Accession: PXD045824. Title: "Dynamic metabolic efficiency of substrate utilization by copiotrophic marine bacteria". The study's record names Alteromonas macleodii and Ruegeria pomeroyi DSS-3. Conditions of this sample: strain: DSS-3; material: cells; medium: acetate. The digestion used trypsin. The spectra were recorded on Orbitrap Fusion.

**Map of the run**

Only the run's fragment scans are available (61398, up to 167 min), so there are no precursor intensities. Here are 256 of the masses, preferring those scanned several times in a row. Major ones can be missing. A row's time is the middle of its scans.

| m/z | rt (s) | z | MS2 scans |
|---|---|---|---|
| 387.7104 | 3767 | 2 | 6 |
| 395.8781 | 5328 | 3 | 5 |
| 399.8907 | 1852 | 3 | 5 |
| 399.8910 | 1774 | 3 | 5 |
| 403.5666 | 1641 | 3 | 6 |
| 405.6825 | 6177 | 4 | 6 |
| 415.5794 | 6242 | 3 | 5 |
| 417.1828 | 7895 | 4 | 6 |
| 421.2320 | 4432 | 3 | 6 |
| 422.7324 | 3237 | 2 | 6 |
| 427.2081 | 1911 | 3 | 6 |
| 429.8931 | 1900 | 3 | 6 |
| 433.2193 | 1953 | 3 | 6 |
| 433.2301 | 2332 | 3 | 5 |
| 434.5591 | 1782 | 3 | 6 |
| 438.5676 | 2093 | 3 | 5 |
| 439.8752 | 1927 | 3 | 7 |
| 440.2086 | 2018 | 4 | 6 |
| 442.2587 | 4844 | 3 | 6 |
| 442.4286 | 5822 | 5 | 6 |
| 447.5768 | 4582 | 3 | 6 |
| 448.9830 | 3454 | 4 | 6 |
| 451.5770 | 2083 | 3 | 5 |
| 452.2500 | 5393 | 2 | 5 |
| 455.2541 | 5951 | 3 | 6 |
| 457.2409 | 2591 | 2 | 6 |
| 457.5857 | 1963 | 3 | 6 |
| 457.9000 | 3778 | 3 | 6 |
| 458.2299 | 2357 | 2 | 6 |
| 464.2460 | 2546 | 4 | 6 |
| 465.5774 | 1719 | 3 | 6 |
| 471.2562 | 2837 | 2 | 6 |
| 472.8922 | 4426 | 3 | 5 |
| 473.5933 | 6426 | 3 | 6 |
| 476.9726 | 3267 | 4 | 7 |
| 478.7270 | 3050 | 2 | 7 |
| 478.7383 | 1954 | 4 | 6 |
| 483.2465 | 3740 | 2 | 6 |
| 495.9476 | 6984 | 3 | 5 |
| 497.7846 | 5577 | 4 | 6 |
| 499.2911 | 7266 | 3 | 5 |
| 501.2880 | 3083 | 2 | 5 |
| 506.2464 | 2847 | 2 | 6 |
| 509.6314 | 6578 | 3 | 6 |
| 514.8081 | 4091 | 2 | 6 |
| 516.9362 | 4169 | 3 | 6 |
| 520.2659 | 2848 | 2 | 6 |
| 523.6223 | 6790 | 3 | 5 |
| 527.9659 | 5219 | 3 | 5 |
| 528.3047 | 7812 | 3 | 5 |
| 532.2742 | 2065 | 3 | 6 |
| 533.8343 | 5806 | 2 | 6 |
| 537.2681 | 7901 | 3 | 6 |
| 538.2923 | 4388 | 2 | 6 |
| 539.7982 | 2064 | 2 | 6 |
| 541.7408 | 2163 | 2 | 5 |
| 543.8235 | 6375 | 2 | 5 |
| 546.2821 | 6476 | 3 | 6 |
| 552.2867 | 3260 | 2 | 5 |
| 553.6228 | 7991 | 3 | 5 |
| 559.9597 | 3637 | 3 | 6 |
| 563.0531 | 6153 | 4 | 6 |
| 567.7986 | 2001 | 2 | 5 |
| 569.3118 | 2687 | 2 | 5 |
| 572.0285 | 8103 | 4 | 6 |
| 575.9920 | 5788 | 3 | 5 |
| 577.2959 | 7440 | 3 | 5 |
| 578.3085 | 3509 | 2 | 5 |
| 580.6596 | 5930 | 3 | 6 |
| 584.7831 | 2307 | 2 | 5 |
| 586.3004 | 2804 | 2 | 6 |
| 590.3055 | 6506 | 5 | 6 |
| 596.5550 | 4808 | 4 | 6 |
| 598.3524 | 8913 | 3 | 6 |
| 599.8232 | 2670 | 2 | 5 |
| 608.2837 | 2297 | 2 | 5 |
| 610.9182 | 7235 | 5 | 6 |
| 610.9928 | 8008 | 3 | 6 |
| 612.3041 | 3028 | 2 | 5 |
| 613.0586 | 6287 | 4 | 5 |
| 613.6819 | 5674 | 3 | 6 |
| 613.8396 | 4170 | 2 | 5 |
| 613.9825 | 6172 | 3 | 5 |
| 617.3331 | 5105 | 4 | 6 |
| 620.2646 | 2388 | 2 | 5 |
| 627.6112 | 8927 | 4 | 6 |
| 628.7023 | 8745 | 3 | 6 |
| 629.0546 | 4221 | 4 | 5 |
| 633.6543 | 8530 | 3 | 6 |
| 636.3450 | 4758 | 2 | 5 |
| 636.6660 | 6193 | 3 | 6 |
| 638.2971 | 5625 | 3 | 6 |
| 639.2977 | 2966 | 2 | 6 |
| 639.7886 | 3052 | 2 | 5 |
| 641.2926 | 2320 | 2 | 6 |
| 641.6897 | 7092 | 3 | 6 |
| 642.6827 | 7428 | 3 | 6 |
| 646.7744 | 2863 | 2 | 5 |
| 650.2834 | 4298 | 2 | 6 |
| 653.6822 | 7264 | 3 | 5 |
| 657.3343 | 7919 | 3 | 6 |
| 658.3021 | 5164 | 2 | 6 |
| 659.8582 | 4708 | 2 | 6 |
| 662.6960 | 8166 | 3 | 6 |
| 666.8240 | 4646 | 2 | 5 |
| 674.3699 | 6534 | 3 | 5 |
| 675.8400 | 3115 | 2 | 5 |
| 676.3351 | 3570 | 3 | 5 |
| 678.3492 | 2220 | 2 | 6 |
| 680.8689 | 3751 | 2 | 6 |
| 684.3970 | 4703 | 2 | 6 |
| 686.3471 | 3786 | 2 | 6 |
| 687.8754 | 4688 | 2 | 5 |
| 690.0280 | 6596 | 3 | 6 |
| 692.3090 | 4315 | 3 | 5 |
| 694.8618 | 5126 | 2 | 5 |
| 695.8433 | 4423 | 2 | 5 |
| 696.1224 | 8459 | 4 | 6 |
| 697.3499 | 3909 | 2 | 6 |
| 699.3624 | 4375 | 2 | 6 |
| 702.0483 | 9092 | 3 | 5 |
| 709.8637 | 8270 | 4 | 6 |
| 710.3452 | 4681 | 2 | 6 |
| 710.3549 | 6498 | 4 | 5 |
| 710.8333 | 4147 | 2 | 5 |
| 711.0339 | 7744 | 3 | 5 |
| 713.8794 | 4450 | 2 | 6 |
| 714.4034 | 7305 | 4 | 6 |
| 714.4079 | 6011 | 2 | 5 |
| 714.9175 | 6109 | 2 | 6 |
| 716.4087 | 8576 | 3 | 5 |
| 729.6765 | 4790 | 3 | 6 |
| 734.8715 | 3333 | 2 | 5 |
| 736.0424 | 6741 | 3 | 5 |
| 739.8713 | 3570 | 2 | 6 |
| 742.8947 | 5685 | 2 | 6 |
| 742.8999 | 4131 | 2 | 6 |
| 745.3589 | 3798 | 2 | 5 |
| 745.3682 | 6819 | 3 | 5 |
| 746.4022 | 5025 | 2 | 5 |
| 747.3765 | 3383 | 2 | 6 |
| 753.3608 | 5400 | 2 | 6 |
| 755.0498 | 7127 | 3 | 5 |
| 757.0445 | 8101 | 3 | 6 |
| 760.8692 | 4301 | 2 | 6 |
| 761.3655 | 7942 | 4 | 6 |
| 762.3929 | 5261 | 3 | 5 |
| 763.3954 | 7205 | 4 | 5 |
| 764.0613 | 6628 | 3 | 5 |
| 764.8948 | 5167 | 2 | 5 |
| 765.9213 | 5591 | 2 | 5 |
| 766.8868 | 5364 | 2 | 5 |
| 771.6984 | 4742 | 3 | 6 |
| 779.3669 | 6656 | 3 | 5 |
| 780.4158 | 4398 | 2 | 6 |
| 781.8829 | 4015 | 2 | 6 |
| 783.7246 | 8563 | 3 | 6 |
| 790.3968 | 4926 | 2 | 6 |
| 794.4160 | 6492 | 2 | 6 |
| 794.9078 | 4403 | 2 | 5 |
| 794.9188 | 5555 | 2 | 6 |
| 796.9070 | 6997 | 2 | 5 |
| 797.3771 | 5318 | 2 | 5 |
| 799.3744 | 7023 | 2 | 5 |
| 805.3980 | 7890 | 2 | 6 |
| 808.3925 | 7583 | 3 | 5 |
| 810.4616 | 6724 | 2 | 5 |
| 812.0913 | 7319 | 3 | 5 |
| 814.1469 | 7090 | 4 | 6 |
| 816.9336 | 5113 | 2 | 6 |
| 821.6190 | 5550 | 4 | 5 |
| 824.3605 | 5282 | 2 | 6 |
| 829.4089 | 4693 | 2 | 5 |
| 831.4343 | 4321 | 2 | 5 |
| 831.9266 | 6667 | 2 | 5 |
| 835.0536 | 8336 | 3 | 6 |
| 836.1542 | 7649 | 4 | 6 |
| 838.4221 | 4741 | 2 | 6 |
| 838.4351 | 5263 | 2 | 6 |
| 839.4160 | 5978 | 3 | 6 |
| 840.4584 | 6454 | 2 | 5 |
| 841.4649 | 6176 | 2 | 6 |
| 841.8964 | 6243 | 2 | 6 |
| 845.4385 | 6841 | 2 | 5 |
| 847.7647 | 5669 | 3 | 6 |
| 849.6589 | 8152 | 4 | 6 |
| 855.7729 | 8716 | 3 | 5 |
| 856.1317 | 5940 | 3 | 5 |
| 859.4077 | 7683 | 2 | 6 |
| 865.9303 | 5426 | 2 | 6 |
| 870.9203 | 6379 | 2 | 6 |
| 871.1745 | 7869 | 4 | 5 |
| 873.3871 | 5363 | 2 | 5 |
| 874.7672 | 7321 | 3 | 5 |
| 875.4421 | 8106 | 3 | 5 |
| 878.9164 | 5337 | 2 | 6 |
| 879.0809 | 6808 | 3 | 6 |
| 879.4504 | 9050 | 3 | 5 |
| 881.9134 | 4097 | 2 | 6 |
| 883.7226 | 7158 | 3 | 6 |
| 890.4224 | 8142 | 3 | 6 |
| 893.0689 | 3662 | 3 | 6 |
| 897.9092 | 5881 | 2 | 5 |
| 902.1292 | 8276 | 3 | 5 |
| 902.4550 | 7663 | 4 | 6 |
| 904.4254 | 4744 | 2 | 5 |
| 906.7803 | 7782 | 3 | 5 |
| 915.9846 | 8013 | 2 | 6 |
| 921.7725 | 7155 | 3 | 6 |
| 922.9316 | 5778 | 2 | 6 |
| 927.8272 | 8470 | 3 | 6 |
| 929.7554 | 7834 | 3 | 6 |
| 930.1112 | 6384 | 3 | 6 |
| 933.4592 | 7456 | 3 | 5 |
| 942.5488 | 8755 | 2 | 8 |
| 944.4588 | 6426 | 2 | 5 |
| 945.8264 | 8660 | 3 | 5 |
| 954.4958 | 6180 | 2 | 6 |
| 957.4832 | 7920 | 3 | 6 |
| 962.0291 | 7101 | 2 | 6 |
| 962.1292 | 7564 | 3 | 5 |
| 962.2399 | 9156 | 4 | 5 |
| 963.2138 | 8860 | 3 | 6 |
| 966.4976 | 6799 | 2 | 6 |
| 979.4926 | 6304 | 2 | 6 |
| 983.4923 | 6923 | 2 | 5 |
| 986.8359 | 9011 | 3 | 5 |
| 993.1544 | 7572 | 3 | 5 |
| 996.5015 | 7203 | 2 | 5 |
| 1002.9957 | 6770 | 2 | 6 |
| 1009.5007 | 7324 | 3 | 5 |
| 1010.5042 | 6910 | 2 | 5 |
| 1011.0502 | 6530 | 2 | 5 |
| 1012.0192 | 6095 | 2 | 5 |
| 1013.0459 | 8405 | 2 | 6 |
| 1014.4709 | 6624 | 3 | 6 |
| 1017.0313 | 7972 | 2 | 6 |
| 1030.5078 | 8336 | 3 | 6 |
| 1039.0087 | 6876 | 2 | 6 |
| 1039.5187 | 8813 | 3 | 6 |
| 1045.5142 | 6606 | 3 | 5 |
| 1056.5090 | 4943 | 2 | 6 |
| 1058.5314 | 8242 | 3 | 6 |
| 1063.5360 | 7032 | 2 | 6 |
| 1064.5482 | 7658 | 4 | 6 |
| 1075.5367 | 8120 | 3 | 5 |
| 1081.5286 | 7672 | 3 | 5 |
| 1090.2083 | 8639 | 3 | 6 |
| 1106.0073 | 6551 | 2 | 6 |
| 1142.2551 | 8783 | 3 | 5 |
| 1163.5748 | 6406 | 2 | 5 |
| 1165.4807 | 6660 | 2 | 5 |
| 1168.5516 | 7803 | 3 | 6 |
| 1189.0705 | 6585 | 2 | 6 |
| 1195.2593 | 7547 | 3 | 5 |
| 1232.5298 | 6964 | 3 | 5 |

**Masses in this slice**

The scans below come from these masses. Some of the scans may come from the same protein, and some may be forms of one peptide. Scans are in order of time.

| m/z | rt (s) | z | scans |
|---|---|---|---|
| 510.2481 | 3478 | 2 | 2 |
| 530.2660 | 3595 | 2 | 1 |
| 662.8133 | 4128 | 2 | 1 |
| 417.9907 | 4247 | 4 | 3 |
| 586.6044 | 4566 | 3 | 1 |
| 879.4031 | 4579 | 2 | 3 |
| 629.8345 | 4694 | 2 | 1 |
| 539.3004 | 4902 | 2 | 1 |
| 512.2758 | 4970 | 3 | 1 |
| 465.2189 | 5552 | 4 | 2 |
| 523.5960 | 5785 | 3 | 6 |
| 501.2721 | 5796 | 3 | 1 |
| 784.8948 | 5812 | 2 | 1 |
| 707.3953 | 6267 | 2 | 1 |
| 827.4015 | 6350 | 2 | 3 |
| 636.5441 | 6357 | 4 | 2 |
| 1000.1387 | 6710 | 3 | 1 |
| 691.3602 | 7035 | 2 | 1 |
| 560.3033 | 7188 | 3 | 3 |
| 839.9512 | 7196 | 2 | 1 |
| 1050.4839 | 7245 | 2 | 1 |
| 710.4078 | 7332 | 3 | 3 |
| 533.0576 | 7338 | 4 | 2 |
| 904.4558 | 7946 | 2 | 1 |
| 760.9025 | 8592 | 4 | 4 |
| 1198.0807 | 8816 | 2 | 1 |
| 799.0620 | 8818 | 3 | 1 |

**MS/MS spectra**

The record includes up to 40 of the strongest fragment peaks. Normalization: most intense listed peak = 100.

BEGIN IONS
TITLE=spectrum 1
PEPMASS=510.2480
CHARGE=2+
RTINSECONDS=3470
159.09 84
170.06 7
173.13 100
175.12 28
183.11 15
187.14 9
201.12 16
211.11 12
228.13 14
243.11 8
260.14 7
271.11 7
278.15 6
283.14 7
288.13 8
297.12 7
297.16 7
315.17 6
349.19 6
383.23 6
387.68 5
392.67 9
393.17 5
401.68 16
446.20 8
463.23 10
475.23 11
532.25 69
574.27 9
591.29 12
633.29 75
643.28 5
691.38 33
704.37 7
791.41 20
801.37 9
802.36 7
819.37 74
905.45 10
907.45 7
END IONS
Fragment assignments: 159.09 Imm-W, 173.13 a2, 175.12 y1, 183.11 b2-H2O, 201.12 b2, 243.11 int. GGQ, 260.14 int. WT-CO, 288.13 int. WT, 401.68 y7-NH3++, 475.23 y4, 532.25 y5, 633.29 y6, 801.37 y7-H2O, 819.37 y7
Top hit: SIWTGGQDR 99%
From: TRAP transporter small permease protein (SPO2627, Q5LQ69)
Probable co-eluting peptide: LNSLQNAMK (2+), giving 228.13 b2, 278.15 y2, 315.17 b3, 349.19 y3, 463.23 y4, 591.29 y5, 704.37 y6, 791.41 y7, 905.45 y8

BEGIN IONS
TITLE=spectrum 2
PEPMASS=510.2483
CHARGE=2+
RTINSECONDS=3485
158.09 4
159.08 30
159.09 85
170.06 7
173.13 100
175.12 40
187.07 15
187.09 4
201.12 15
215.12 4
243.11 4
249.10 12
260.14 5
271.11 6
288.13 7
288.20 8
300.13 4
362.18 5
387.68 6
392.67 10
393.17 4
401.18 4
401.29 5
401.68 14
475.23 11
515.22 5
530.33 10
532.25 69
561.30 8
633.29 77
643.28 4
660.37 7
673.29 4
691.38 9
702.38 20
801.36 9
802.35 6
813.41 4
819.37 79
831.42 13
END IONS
The same precursor as scan 1 and at about the same time. The peaks in common include that scan's b2, y1, y4, y5, y6 and y7.
Fragment assignments: 158.09 y1-NH3, 159.08 int. TG, 159.09 Imm-W, 173.13 a2, 175.12 y1, 201.12 b2, 260.14 int. WT-CO, 288.13 int. WT, 401.18 y3-NH3, 401.68 y7-NH3++, 475.23 y4, 515.22 y5-NH3, 532.25 y5, 633.29 y6, 801.36 y7-H2O, 802.35 y7-NH3, 819.37 y7
Top hit: SIWTGGQDR 99%
From: TRAP transporter small permease protein (SPO2627, Q5LQ69)

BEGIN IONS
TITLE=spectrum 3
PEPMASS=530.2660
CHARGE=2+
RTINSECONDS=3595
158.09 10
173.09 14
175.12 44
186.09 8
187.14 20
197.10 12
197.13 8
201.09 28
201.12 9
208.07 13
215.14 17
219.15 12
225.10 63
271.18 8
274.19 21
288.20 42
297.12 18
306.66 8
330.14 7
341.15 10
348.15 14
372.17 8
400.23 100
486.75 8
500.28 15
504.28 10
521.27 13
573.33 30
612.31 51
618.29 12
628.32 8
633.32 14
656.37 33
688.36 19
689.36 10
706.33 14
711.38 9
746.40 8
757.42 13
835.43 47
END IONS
Fragment assignments: 158.09 y1-NH3, 175.12 y1, 197.10 a2, 225.10 b2, 274.19 y2, 372.17 b3, 486.75 y8++, 573.33 y5, 688.36 y6, 835.43 y7
Top hit: SHFDGIEVR 99%
From: Peptide synthase (SPO0826, Q5LV76)
Probable co-eluting peptide: EAFVPDPQR (2+), giving 201.09 b2, 348.15 b3, 400.23 y3, 612.31 y5, 711.38 y6

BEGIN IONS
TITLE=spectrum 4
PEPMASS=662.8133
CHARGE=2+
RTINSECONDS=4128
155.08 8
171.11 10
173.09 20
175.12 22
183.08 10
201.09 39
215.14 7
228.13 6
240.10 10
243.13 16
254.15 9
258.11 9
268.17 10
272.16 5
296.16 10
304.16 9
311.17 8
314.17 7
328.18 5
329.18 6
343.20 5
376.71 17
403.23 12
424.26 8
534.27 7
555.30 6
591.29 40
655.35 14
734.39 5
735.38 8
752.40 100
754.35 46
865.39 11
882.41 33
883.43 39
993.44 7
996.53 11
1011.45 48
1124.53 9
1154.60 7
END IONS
Fragment assignments: 173.09 a2, 175.12 y1, 183.08 b2-H2O, 201.09 b2, 215.14 int. IE-CO, 240.10 int. EQ-H2O, 243.13 int. IE, 258.11 int. EQ, 296.16 b3-H2O, 304.16 y2, 314.17 b3, 403.23 y3, 534.27 y4, 591.29 y5, 754.35 y6, 865.39 y7-NH3, 882.41 y7, 993.44 y8-H2O, 1011.45 y8, 1124.53 y9
Top hit: EAIEQYGMVER 99%
From: tRNA-cytidine(32) 2-sulfurtransferase (ttcA, Q5LW09)
Probable co-eluting peptide: AVGTLMPPGTQPR (2+), giving 171.11 b2, 228.13 b3, 329.18 b4, 655.35 y6, 752.40 y7, 996.53 y9, 1154.60 y11

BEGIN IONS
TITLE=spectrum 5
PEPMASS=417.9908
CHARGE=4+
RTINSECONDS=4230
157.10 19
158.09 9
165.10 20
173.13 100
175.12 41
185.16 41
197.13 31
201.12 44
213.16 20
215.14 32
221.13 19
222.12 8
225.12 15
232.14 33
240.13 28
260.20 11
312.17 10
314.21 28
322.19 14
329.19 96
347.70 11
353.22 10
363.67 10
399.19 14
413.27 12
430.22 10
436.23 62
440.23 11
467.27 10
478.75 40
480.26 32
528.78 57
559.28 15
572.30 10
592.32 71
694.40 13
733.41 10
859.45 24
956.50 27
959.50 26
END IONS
Fragment assignments: 173.13 a2, 201.12 b2, 260.20 y2, 314.21 b3, 322.19 int. HAL, 413.27 b4, 480.26 y8++, 528.78 y9++, 572.30 y10++, 733.41 y6, 959.50 y8
Top hit: SIIVLSPPEHQHALK 99%
From: YtoQ family protein (SPO3492, Q5LMS0)

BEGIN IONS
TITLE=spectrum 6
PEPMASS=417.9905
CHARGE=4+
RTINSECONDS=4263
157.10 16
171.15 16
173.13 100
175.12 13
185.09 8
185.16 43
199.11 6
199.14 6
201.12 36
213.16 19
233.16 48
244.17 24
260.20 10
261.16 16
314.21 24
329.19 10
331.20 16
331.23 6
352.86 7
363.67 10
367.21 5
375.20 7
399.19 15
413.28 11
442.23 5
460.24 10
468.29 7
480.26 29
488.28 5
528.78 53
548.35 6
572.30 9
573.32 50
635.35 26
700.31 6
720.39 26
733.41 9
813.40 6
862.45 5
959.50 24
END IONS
Same precursor as scan 5. Shared peaks include that scan's b3, b4, y2, y6, y8, y8++, y9++ and y10++.
Fragment assignments: 157.10 int. SP-CO, 173.13 a2, 185.09 int. SP, 185.16 int. IV-CO, 201.12 b2, 213.16 int. IV, 260.20 y2, 314.21 b3, 331.23 y3, 352.86 y9+++, 367.21 y6++, 413.28 b4, 468.29 y4, 480.26 y8++, 528.78 y9++, 572.30 y10++, 700.31 int. PEHQHA, 733.41 y6, 862.45 y7, 959.50 y8
Top hit: SIIVLSPPEHQHALK 99%
From: YtoQ family protein (SPO3492, Q5LMS0)

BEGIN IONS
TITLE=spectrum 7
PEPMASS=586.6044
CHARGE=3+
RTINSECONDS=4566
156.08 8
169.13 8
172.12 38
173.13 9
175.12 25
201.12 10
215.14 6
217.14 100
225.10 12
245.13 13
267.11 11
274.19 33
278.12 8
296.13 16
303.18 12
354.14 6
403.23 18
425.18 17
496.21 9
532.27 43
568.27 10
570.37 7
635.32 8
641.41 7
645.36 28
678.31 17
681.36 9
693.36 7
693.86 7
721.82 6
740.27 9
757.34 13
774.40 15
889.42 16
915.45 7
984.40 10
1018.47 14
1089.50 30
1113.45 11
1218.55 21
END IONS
Fragment assignments: 175.12 y1, 217.14 a2, 225.10 int. SH, 245.13 b2, 267.11 int. HE, 274.19 y2, 278.12 int. ASH-H2O, 296.13 int. ASH, 354.14 int. SHE, 403.23 y3, 425.18 int. ASHE, 532.27 y4, 645.36 y5, 721.82 y12++, 757.34 y13++, 774.40 y6, 889.42 y7, 984.40 b9, 1018.47 y8, 1089.50 y9, 1113.45 b10, 1218.55 y10
Top hit: MIASHEAEDELEEVR 99%
From: TRAP transporter small permease protein (SPO2627, Q5LQ69)

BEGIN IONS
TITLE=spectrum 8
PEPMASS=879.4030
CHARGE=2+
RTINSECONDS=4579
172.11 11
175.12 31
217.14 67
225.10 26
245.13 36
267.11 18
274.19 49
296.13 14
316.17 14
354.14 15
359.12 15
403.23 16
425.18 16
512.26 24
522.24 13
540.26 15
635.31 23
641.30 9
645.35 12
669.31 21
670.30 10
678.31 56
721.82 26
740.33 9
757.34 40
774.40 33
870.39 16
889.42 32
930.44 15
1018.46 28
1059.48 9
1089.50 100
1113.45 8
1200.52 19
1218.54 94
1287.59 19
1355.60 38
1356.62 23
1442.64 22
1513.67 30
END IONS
Same neutral mass as scan 7, at another charge and at about the same time. Recurring here: that scan's y5, y6, y7, y8, y9, y10, y12++ and y13++.
Fragment assignments: 175.12 y1, 217.14 a2, 225.10 int. SH, 245.13 b2, 267.11 int. HE, 274.19 y2, 296.13 int. ASH, 316.17 b3, 354.14 int. SHE, 403.23 y3, 425.18 int. ASHE, 512.26 a5, 522.24 b5-H2O, 540.26 b5, 641.30 a6, 645.35 y5, 669.31 b6, 721.82 y12++, 740.33 b7, 757.34 y13++, 774.40 y6, 870.39 p-H2O++, 889.42 y7, 1018.46 y8, 1089.50 y9, 1113.45 b10, 1200.52 y10-H2O, 1218.54 y10, 1442.64 y12, 1513.67 y13
Top hit: MIASHEAEDELEEVR 99%
From: TRAP transporter small permease protein (SPO2627, Q5LQ69)

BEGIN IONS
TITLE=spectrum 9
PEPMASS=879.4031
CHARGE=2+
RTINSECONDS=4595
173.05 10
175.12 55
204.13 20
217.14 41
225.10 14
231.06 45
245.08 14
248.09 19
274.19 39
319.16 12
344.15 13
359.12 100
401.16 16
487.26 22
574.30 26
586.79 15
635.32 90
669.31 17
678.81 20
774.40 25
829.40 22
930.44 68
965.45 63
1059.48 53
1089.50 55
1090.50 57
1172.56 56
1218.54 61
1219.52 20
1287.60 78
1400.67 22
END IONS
Same precursor as scan 8 and at about the same time. The peaks in common include scan 8's y1, y2, y6, y9 and y10.
Fragment assignments: 175.12 y1, 217.14 a2, 274.19 y2, 774.40 y6, 1089.50 y9, 1090.50 y9 isotope, 1218.54 y10
Top hit: MIASHEAEDELEEVR 90%
From: TRAP transporter small permease protein (SPO2627, Q5LQ69)

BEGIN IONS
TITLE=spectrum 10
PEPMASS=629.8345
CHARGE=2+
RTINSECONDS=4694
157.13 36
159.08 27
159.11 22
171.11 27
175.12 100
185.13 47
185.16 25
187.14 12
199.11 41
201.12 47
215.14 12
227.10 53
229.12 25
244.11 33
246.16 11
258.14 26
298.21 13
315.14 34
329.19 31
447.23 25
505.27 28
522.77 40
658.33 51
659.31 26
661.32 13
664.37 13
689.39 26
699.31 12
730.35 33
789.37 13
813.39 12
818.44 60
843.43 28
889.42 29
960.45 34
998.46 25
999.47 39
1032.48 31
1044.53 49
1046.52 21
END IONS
Fragment assignments: 175.12 y1, 187.14 a2, 215.14 b2, 505.27 y5, 522.77 y10++, 689.39 y7, 818.44 y8, 1044.53 y10
Top hit: LTPEEALAGTTR 90%
From: Imidazolonepropionase (hutI, Q5LRD9)

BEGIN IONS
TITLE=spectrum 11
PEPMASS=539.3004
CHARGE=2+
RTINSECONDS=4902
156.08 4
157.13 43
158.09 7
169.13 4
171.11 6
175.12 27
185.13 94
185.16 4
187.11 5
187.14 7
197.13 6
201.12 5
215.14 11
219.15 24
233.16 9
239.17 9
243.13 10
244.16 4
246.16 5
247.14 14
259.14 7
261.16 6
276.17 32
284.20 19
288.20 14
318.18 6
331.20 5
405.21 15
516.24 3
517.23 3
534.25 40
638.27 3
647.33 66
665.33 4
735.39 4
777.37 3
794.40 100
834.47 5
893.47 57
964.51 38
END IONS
Fragment assignments: 157.13 a2, 158.09 y1-NH3, 171.11 int. AV, 175.12 y1, 185.13 b2, 215.14 int. IE-CO, 219.15 int. VF-CO, 233.16 int. FI-CO, 243.13 int. IE, 247.14 int. VF, 259.14 y2-NH3, 261.16 int. FI, 276.17 y2, 284.20 b3, 318.18 int. AVF, 405.21 y3, 516.24 y4-H2O, 534.25 y4, 647.33 y5, 777.37 y6-NH3, 794.40 y6, 893.47 y7, 964.51 y8
Top hit: IAVFIEETR 99%
From: Peptide synthase (SPO0826, Q5LV76)

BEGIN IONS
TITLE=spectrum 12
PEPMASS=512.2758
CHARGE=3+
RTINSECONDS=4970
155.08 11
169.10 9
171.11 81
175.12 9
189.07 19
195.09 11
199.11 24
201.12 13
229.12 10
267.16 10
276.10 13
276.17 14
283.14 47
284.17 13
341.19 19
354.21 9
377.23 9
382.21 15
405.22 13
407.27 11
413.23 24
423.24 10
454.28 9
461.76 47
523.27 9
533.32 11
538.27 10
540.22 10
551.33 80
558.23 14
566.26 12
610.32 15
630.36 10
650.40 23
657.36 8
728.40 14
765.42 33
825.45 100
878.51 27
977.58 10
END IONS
Fragment assignments: 189.07 b2, 276.10 b3, 276.17 y5++, 283.14 int. PGQ, 284.17 y2, 341.19 y3, 382.21 int. PGQV, 405.22 int. PLGH, 454.28 y4, 540.22 b6-H2O, 551.33 y5, 558.23 b6, 610.32 int. PGQVLD, 630.36 y12++, 650.40 y6, 765.42 y7, 878.51 y8, 977.58 y9
Top hit: MGSPGQVLDVPLGHK 90%
From: Peptide synthase (SPO0826, Q5LV76)
Probable co-eluting peptide: TPPASYFLK (2+), giving 199.11 b2, 407.27 y3, 657.36 y5, 728.40 y6, 825.45 y7

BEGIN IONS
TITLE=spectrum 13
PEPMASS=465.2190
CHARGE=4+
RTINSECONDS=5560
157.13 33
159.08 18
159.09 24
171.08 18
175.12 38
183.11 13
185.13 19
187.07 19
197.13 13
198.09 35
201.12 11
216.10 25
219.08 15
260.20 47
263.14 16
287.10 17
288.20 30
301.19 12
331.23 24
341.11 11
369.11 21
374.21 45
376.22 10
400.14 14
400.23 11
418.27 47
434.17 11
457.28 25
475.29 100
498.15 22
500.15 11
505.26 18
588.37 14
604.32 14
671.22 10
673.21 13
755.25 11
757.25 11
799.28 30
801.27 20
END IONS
Fragment assignments: no assignments
Top hit: not identified

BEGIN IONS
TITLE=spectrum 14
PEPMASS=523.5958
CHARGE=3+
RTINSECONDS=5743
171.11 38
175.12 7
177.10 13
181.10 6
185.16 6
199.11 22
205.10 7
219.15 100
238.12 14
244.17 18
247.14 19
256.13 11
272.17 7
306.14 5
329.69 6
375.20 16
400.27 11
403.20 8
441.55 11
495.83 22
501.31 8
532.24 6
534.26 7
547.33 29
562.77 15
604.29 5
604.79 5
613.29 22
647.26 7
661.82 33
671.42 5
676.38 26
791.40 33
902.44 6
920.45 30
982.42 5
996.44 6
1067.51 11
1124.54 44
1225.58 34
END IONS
Fragment assignments: 171.11 int. PT-CO, 177.10 int. GF-CO, 181.10 int. PT-H2O, 199.11 int. PT, 205.10 int. GF, 219.15 a2, 238.12 int. PTG-H2O, 244.17 y2, 247.14 b2, 256.13 int. PTG, 306.14 int. TGF, 329.69 y5-H2O++, 400.27 y3, 403.20 int. FPTG, 441.55 y11+++, 532.24 int. PTGFE, 534.26 y8++, 547.33 y4, 562.77 y9++, 604.29 y10-H2O++, 604.79 y10-H2O++ isotope, 613.29 y10++, 647.26 int. PTGFED, 661.82 y11++, 676.38 y5, 791.40 y6, 902.44 y7-H2O, 920.45 y7, 1067.51 y8, 1124.54 y9, 1225.58 y10
Top hit: VFPTGFEDEFRPK 99%
From: TRAP transporter small permease protein (SPO2627, Q5LQ69)

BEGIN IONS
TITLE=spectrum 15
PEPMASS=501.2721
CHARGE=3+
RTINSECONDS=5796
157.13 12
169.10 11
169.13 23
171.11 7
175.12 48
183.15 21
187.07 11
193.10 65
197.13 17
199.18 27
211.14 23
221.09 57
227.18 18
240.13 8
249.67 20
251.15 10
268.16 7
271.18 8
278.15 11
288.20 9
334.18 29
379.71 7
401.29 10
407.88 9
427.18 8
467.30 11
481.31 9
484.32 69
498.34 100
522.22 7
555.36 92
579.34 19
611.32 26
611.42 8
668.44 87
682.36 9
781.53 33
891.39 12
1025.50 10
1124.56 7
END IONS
Fragment assignments: 175.12 y1, 240.13 b2-H2O, 249.67 y4++, 271.18 y2-NH3, 288.20 y2, 401.29 y3, 427.18 b4-NH3, 481.31 y4-NH3, 498.34 y4, 611.42 y5, 891.39 b8
Top hit: EKGENFGEIPLLR 85%
From: tRNA-cytidine(32) 2-sulfurtransferase (ttcA, Q5LW09)

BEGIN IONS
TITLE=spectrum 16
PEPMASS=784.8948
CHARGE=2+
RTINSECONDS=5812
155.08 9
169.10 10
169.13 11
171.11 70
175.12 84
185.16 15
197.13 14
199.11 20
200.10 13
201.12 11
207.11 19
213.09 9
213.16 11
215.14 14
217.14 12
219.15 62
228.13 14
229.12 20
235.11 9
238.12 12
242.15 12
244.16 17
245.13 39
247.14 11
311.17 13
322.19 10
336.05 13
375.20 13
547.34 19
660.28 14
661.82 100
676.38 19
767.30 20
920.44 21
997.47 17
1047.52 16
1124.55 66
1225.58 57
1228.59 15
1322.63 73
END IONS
Same neutral mass as scan 14, at another charge. Shared peaks include scan 14's b2, y2, y4, y5, y7, y9, y10 and y11++.
Fragment assignments: 171.11 int. PT-CO, 199.11 int. PT, 219.15 a2, 244.16 y2, 247.14 b2, 547.34 y4, 661.82 y11++, 676.38 y5, 920.44 y7, 1124.55 y9, 1225.58 y10, 1322.63 y11
Top hit: VFPTGFEDEFRPK 90%
From: TRAP transporter small permease protein (SPO2627, Q5LQ69)

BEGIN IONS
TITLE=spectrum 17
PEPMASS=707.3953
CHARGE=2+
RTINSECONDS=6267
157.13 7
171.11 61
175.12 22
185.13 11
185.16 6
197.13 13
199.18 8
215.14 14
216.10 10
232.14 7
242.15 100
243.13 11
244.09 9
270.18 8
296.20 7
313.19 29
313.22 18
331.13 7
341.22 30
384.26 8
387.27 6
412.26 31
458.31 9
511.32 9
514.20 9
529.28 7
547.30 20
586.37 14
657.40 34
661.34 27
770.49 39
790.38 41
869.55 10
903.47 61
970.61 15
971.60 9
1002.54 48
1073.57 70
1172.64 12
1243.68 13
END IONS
Fragment assignments: 171.11 b2, 175.12 y1, 216.10 int. EN-CO, 232.14 y2, 242.15 b3, 244.09 int. EN, 270.18 int. VAV, 313.22 a4, 341.22 b4, 384.26 a5, 412.26 b5, 511.32 b6, 547.30 y5, 661.34 y6, 790.38 y7, 903.47 y8, 1002.54 y9, 1073.57 y10, 1172.64 y11, 1243.68 y12
Top hit: AVAVAVIENPFAGR 99%
From: Peptide synthase (SPO0826, Q5LV76)

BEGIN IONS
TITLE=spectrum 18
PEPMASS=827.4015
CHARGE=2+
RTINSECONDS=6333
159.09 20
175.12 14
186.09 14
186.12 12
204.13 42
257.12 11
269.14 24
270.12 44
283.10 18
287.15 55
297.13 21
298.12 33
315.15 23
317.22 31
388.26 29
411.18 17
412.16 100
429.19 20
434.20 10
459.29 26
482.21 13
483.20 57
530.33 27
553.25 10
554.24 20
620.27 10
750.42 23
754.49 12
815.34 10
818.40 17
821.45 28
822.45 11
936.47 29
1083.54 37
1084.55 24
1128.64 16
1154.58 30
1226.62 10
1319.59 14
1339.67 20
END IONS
Fragment assignments: 159.09 Imm-W, 186.09 int. NA, 186.12 y2-H2O, 204.13 y2, 257.12 int. NAA, 287.15 a2, 297.13 b2-H2O, 298.12 b2-NH3, 315.15 b2, 317.22 y3, 388.26 y4, 411.18 b3-H2O, 412.16 b3-NH3, 429.19 b3, 459.29 y5, 482.21 b4-H2O, 483.20 b4-NH3, 530.33 y6, 553.25 b5-H2O, 554.24 b5-NH3, 750.42 y8, 815.34 b7-H2O, 818.40 p-H2O++, 821.45 y9, 936.47 y10, 1083.54 y11, 1154.58 y12, 1319.59 b13-H2O, 1339.67 y14
Top hit: QWNAAFDAGYAAALGK 99%
From: YtoQ family protein (SPO3492, Q5LMS0)

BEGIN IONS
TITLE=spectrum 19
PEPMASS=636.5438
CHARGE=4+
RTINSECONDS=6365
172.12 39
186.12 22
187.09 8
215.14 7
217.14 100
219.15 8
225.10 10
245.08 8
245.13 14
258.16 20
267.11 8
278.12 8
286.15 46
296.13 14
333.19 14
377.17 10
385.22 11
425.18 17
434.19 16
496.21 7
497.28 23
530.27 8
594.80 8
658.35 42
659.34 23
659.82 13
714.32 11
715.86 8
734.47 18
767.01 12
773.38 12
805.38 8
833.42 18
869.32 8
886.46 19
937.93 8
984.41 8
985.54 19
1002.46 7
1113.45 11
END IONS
Relative to scan 7, the neutral mass is about 785.35 Da heavier. The peaks in common include scan 7's b2, b9 and b10.
Fragment assignments: 217.14 a2, 245.13 b2, 278.12 int. ASH-H2O, 296.13 int. ASH, 377.17 y3, 425.18 int. ASHE, 434.19 y4, 530.27 y9++, 594.80 y10++, 714.32 y18+++, 715.86 y12++, 767.01 y20+++, 937.93 y16++, 984.41 b9, 1002.46 y17++, 1113.45 b10
Top hit: MIASHEAEDELEEVREQLGKDD 90%
From: TRAP transporter small permease protein (SPO2627, Q5LQ69)

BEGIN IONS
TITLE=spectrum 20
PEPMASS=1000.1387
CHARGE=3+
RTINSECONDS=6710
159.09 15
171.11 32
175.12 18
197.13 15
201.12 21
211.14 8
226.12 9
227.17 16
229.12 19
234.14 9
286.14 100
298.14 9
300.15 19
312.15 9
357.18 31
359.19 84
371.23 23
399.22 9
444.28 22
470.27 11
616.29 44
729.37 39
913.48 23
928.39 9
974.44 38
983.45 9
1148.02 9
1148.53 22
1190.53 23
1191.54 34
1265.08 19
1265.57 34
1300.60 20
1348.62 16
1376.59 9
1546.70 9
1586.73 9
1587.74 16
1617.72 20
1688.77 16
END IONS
Fragment assignments: 171.11 b2, 197.13 int. PV, 201.12 int. VT, 227.17 int. IL, 229.12 int. LD, 286.14 b3, 298.14 int. AEP, 300.15 int. DLA, 359.19 y3, 371.23 a4, 399.22 b4, 616.29 y6, 729.37 y7, 1148.02 y23++, 1148.53 y23++ isotope, 1191.54 y24++, 1265.08 y25++, 1265.57 y25++ isotope, 1300.60 y26++, 1348.62 y27-NH3++, 1546.70 y15, 1617.72 y16, 1688.77 y17
Top hit: GLDLAFSGPVTDHAASDDC[+57.0215]GVAILGAEPDK 90%
From: YtoQ family protein (SPO3492, Q5LMS0)

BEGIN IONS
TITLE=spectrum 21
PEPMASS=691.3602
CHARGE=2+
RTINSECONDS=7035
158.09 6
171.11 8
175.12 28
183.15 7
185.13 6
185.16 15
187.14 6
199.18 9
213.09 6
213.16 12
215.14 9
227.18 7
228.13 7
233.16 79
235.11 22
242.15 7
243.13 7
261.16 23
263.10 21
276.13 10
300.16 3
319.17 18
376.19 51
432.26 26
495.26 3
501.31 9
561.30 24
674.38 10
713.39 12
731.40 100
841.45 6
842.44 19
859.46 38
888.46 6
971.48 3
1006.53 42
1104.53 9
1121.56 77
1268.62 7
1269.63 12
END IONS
Fragment assignments: 158.09 y1-NH3, 171.11 int. GL, 175.12 y1, 215.14 int. LE-CO, 233.16 a2, 235.11 int. FD-CO, 243.13 int. LE, 261.16 b2, 263.10 int. FD, 276.13 int. FQ, 300.16 int. GLE, 319.17 y3, 376.19 b3, 432.26 y4, 495.26 y9-NH3++, 561.30 y5, 674.38 y6, 713.39 y7-H2O, 731.40 y7, 841.45 y8-H2O, 842.44 y8-NH3, 859.46 y8, 1006.53 y9, 1104.53 y10-NH3, 1121.56 y10, 1268.62 y11
Top hit: LFDFQGLELGSR 99%
From: tRNA-cytidine(32) 2-sulfurtransferase (ttcA, Q5LW09)

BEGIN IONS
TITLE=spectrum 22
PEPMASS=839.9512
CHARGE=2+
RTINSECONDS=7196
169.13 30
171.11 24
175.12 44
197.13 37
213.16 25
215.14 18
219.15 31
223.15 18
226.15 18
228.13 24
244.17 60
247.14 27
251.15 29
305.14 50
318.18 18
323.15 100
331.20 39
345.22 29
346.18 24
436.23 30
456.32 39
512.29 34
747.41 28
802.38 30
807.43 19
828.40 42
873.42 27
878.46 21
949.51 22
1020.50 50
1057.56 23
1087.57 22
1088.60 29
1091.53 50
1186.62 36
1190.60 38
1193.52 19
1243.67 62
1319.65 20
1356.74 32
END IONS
Fragment assignments: 226.15 y2-H2O, 244.17 y2, 305.14 b3-H2O, 323.15 b3, 331.20 y3, 436.23 b4, 747.41 y14++, 1087.57 y10, 1243.67 y12, 1356.74 y13
Top hit: NAHLGVDAVINMLSPK 90%
From: TRAP transporter small permease protein (SPO2627, Q5LQ69)

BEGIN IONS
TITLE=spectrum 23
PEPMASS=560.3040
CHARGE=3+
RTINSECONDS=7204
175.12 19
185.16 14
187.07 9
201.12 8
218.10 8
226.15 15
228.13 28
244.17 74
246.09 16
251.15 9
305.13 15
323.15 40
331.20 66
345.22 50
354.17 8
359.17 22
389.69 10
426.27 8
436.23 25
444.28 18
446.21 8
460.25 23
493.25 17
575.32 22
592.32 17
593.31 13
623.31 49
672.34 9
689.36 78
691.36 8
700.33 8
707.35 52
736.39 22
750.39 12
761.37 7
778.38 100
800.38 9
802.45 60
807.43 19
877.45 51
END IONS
Same neutral mass as scan 22, at another charge and at about the same time. Recurring here: that scan's b3, b4, y2 and y3.
Fragment assignments: 201.12 int. LS, 218.10 int. NM-CO, 226.15 y2-H2O, 228.13 int. IN, 244.17 y2, 246.09 int. NM, 251.15 int. HL, 305.13 b3-H2O, 323.15 b3, 331.20 y3, 354.17 b7++, 359.17 int. INM, 389.69 b8++, 426.27 y4-H2O, 436.23 b4, 444.28 y4, 446.21 int. NMLS, 493.25 b5, 575.32 y5, 592.32 b6, 672.34 y6-NH3, 689.36 y6, 707.35 b7, 750.39 a8, 778.38 b8, 802.45 y7, 877.45 b9
Top hit: NAHLGVDAVINMLSPK 99%
From: TRAP transporter small permease protein (SPO2627, Q5LQ69)
Probable co-eluting peptide: ADLTQEAAAALYDGLR (3+), giving 175.12 y1, 187.07 b2, 345.22 y3, 460.25 y4, 623.31 y5, 736.39 y6, 800.38 b8, 807.43 y7

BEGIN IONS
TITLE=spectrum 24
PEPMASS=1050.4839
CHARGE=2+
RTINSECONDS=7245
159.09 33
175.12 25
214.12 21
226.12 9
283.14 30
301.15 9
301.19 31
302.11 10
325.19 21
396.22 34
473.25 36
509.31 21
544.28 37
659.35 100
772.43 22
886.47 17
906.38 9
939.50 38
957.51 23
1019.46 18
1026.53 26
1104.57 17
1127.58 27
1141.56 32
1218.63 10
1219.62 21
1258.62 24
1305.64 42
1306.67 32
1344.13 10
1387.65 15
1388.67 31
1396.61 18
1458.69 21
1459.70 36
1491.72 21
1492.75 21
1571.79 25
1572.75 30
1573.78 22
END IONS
Fragment assignments: 159.09 Imm-W, 175.12 y1, 325.19 int. NLP, 396.22 int. ANLP, 544.28 y5-H2O, 659.35 y6, 772.43 y7, 886.47 y8, 939.50 y9-H2O, 957.51 y9, 1104.57 y10, 1218.63 y11, 1305.64 y12, 1491.72 y13
Top hit: GSWDYWSNFANLPQTTGR 99%
From: TRAP transporter small permease protein (SPO2627, Q5LQ69)

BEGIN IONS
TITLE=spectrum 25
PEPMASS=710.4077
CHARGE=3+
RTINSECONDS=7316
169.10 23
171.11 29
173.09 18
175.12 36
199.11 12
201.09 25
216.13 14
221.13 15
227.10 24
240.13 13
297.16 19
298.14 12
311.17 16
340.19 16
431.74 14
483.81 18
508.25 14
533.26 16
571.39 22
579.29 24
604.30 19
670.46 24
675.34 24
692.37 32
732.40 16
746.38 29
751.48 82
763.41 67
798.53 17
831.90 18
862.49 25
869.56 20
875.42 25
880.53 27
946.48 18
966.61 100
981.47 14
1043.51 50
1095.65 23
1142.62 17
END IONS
Fragment assignments: 169.10 int. PA, 171.11 int. AV, 173.09 int. AE-CO, 175.12 y1, 199.11 int. TP, 201.09 int. AE, 297.16 int. PAQ, 431.74 b9++, 483.81 y9++, 508.25 b5, 571.39 y5, 579.29 b6, 670.46 y6, 692.37 b7, 763.41 b8, 862.49 b9, 869.56 y8, 966.61 y9
Top hit: EVHAAALAVAETPAQVIAVLR 98%
From: YtoQ family protein (SPO3492, Q5LMS0)

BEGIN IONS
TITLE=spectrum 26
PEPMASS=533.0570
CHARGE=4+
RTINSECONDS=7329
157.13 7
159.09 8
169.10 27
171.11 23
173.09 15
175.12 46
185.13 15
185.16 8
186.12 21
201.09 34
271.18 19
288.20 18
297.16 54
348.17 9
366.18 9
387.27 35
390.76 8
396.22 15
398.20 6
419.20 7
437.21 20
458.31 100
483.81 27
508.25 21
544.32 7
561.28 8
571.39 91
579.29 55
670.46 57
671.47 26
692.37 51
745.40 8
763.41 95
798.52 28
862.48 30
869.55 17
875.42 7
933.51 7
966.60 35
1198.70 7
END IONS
Same neutral mass as scan 25, in a different charge state and at about the same time. The peaks in common include that scan's b8, b9, y1, y5, y6, y8, y9 and y9++.
Fragment assignments: 157.13 int. AL-CO, 169.10 int. PA, 171.11 int. AV, 173.09 int. AE-CO, 175.12 y1, 185.13 int. AL, 201.09 int. AE, 271.18 y2-NH3, 288.20 y2, 297.16 int. PAQ, 348.17 b3-H2O, 366.18 b3, 387.27 y3, 396.22 int. PAQV, 398.20 int. TPAQ, 419.20 b4-H2O, 437.21 b4, 458.31 y4, 483.81 y9++, 508.25 b5, 561.28 b6-H2O, 571.39 y5, 579.29 b6, 670.46 y6, 692.37 b7, 745.40 b8-H2O, 763.41 b8, 798.52 y7, 862.48 b9, 869.55 y8, 933.51 b10, 966.60 y9
Top hit: EVHAAALAVAETPAQVIAVLR 99%
From: YtoQ family protein (SPO3492, Q5LMS0)

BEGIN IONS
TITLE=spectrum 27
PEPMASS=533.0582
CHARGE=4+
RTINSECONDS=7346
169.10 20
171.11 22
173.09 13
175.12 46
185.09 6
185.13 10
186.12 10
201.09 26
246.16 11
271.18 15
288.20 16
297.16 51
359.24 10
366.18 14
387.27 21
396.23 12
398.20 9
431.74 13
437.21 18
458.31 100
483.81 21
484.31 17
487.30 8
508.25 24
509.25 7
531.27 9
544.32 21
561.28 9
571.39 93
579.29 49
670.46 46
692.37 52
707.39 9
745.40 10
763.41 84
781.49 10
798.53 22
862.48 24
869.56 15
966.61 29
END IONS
The same neutral mass as scan 25, at another charge. Shared peaks include that scan's b9, b9++, y1, y5, y6, y8, y9 and y9++.
Fragment assignments: 169.10 int. PA, 171.11 int. AV, 173.09 int. AE-CO, 175.12 y1, 185.13 int. AL, 201.09 int. AE, 271.18 y2-NH3, 288.20 y2, 297.16 int. PAQ, 366.18 b3, 387.27 y3, 396.23 int. PAQV, 398.20 int. TPAQ, 431.74 b9++, 437.21 b4, 458.31 y4, 483.81 y9++, 508.25 b5, 561.28 b6-H2O, 571.39 y5, 579.29 b6, 670.46 y6, 692.37 b7, 745.40 b8-H2O, 763.41 b8, 781.49 y7-NH3, 798.53 y7, 862.48 b9, 869.56 y8, 966.61 y9
Top hit: EVHAAALAVAETPAQVIAVLR 99%
From: YtoQ family protein (SPO3492, Q5LMS0)

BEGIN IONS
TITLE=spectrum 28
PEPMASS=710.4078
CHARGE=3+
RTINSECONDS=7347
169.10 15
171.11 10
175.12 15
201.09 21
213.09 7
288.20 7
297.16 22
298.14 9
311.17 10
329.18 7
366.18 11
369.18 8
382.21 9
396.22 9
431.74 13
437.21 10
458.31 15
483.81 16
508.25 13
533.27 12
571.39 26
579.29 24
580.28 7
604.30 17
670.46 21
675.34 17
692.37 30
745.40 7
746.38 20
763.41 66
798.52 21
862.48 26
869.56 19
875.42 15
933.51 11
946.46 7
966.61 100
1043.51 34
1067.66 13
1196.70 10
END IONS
The same precursor as scan 25. Shared peaks include that scan's b9, b9++, y1, y5, y6, y8, y9 and y9++.
Fragment assignments: 169.10 int. PA, 175.12 y1, 201.09 int. AE, 288.20 y2, 297.16 int. PAQ, 366.18 b3, 382.21 b8++, 396.22 int. PAQV, 431.74 b9++, 437.21 b4, 458.31 y4, 483.81 y9++, 508.25 b5, 571.39 y5, 579.29 b6, 670.46 y6, 692.37 b7, 745.40 b8-H2O, 763.41 b8, 798.52 y7, 862.48 b9, 869.56 y8, 933.51 b10, 966.61 y9, 1067.66 y10, 1196.70 y11
Top hit: EVHAAALAVAETPAQVIAVLR 99%
From: YtoQ family protein (SPO3492, Q5LMS0)
Probable co-eluting peptide: GLSALMADVTQPAEAAASEAAR (3+), giving 171.11 b2, 329.18 b4, 533.27 y5, 604.30 y6, 675.34 y7, 746.38 y8, 875.42 y9, 946.46 y10, 1043.51 y11

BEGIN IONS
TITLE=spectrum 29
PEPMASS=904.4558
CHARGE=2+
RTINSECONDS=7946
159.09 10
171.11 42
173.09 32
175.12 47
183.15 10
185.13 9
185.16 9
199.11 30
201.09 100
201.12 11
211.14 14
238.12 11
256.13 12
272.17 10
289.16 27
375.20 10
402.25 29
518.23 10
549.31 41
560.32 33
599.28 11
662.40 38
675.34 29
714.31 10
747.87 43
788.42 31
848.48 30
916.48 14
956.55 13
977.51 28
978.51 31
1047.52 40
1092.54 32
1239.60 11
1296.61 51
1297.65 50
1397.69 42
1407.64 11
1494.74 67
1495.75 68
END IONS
Fragment assignments: 159.09 Imm-W, 171.11 int. PT-CO, 173.09 a2, 175.12 y1, 183.15 int. LP-CO, 199.11 int. PT, 201.09 b2, 211.14 int. LP, 238.12 int. PTG-H2O, 256.13 int. PTG, 289.16 y2, 375.20 int. FLN, 402.25 y3, 518.23 int. PTGFD, 549.31 y4, 662.40 y5, 747.87 y12++, 848.48 y6, 977.51 y7, 978.51 y7 isotope, 1092.54 y8, 1239.60 y9, 1296.61 y10, 1397.69 y11, 1494.74 y12, 1495.75 y12 isotope
Top hit: AELPTGFDEWLFLNR 99%
From: Probable branched-chain-amino-acid aminotransferase (SPO0925, Q5LUX7)
Probable co-eluting peptide: LVEPMAGEIDLDGVDIMQLDQSGLR (3+), giving 560.32 y5, 675.34 y6, 788.42 y7, 916.48 y8, 1047.52 y9

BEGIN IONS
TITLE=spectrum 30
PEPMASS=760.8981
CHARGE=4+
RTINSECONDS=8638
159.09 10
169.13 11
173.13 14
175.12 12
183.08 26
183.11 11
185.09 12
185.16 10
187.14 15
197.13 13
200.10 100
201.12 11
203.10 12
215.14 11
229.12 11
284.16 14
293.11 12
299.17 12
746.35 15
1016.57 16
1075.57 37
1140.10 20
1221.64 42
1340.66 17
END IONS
Fragment assignments: no assignments
Top hit: none found

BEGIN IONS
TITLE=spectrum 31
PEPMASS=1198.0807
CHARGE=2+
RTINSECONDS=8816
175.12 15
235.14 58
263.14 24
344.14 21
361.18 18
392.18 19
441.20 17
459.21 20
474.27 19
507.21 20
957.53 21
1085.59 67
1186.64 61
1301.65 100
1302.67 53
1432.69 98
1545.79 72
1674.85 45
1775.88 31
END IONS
Fragment assignments: 175.12 y1, 235.14 a2, 263.14 b2, 344.14 int. VED, 361.18 y3, 392.18 b3, 459.21 int. EDLT, 474.27 y4, 507.21 b4, 957.53 y9, 1085.59 y11, 1186.64 y12, 1432.69 y14, 1545.79 y15, 1775.88 y17
Top hit: YVEDLTELMDTGAELGALLGER 90%
From: Peptide synthase (SPO0826, Q5LV76)

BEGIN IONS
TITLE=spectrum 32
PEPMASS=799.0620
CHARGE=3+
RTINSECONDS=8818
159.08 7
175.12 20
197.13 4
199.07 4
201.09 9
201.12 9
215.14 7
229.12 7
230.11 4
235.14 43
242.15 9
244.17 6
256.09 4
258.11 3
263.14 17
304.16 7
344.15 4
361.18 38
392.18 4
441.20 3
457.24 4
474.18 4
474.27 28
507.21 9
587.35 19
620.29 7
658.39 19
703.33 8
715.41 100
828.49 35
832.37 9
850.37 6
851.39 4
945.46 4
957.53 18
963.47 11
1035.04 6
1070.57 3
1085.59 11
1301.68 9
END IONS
Same neutral mass as scan 31, in a different charge state and at about the same time. Recurring here: scan 31's b2, b3, b4, y1, y3, y4, y9 and y11.
Fragment assignments: 159.08 int. TG, 175.12 y1, 197.13 int. LT-H2O, 201.09 int. AE, 201.12 int. VE-CO, 215.14 int. LT, 229.12 int. VE, 230.11 int. TGA, 235.14 a2, 242.15 int. LGA, 258.11 int. GAE, 263.14 b2, 304.16 y2, 361.18 y3, 392.18 b3, 457.24 y4-NH3, 474.27 y4, 507.21 b4, 587.35 y5, 620.29 b5, 658.39 y6, 703.33 b6-H2O, 715.41 y7, 828.49 y8, 832.37 b7-H2O, 945.46 b8-H2O, 957.53 y9, 963.47 b8, 1085.59 y11
Top hit: YVEDLTELMDTGAELGALLGER 99%
From: Peptide synthase (SPO0826, Q5LV76)

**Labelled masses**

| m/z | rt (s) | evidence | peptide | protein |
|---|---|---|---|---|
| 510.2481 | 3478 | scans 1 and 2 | SIWTGGQDR | TRAP transporter small permease protein (Q5LQ69) |
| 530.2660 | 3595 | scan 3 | SHFDGIEVR | Peptide synthase (Q5LV76) |
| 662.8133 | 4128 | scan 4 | EAIEQYGMVER | ttcA |
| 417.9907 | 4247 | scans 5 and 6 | SIIVLSPPEHQHALK | YtoQ family protein (Q5LMS0) |
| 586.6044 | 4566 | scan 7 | MIASHEAEDELEEVR | TRAP transporter small permease protein (Q5LQ69) |
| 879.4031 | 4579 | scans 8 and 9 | MIASHEAEDELEEVR | TRAP transporter small permease protein (Q5LQ69) |
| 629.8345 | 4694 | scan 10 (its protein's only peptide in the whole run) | LTPEEALAGTTR | hutI (rests on one peptide) |
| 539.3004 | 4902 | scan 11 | IAVFIEETR | Peptide synthase (Q5LV76) |
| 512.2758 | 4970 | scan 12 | MGSPGQVLDVPLGHK | Peptide synthase (Q5LV76) |
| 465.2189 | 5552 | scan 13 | unknown | - |
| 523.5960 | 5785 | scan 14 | VFPTGFEDEFRPK | TRAP transporter small permease protein (Q5LQ69) |
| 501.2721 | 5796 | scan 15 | EKGENFGEIPLLR | ttcA |
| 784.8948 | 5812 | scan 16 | VFPTGFEDEFRPK | TRAP transporter small permease protein (Q5LQ69) |
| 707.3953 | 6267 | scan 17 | AVAVAVIENPFAGR | Peptide synthase (Q5LV76) |
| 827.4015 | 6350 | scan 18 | QWNAAFDAGYAAALGK | YtoQ family protein (Q5LMS0) |
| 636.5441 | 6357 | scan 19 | MIASHEAEDELEEVREQLGKDD | TRAP transporter small permease protein (Q5LQ69) |
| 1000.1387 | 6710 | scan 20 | GLDLAFSGPVTDHAASDDC[+57.0215]GVAILGAEPDK | YtoQ family protein (Q5LMS0) |
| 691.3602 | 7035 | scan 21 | LFDFQGLELGSR | ttcA |
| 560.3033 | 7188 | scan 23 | NAHLGVDAVINMLSPK | TRAP transporter small permease protein (Q5LQ69) |
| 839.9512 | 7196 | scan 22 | NAHLGVDAVINMLSPK | TRAP transporter small permease protein (Q5LQ69) |
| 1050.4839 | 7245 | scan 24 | GSWDYWSNFANLPQTTGR | TRAP transporter small permease protein (Q5LQ69) |
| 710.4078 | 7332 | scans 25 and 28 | EVHAAALAVAETPAQVIAVLR | YtoQ family protein (Q5LMS0) |
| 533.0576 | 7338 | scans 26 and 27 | EVHAAALAVAETPAQVIAVLR | YtoQ family protein (Q5LMS0) |
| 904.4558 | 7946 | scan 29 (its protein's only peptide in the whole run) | AELPTGFDEWLFLNR | Probable branched-chain-amino-acid aminotransferase (Q5LUX7) (rests on one peptide) |
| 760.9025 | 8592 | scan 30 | unknown | - |
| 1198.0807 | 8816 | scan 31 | YVEDLTELMDTGAELGALLGER | Peptide synthase (Q5LV76) |
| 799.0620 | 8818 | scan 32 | YVEDLTELMDTGAELGALLGER | Peptide synthase (Q5LV76) |

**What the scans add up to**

- Scans 1, 2, 7, 8, 9, 14, 16, 19, 22, 23 and 24: 6 peptides of TRAP transporter small permease protein (SPO2627, Q5LQ69). These scans cover residues 69-84, 107-137 and 193-223 of its 223 residues.
- Scans 3, 11, 12, 17, 31 and 32: 5 peptides of Peptide synthase (SPO0826, Q5LV76). These scans cover residues 7-15, 29-64, 123-137 and 144-152 of its 193 residues.
- Scans 4, 15 and 21: 3 peptides of tRNA-cytidine(32) 2-sulfurtransferase (ttcA, Q5LW09). These scans cover residues 34-44 and 270-294 of its 294 residues.
- Scans 5, 6, 18, 20, 25, 26, 27 and 28: 4 peptides of YtoQ family protein (SPO3492, Q5LMS0). These scans cover residues 44-73 and 108-159 of its 168 residues.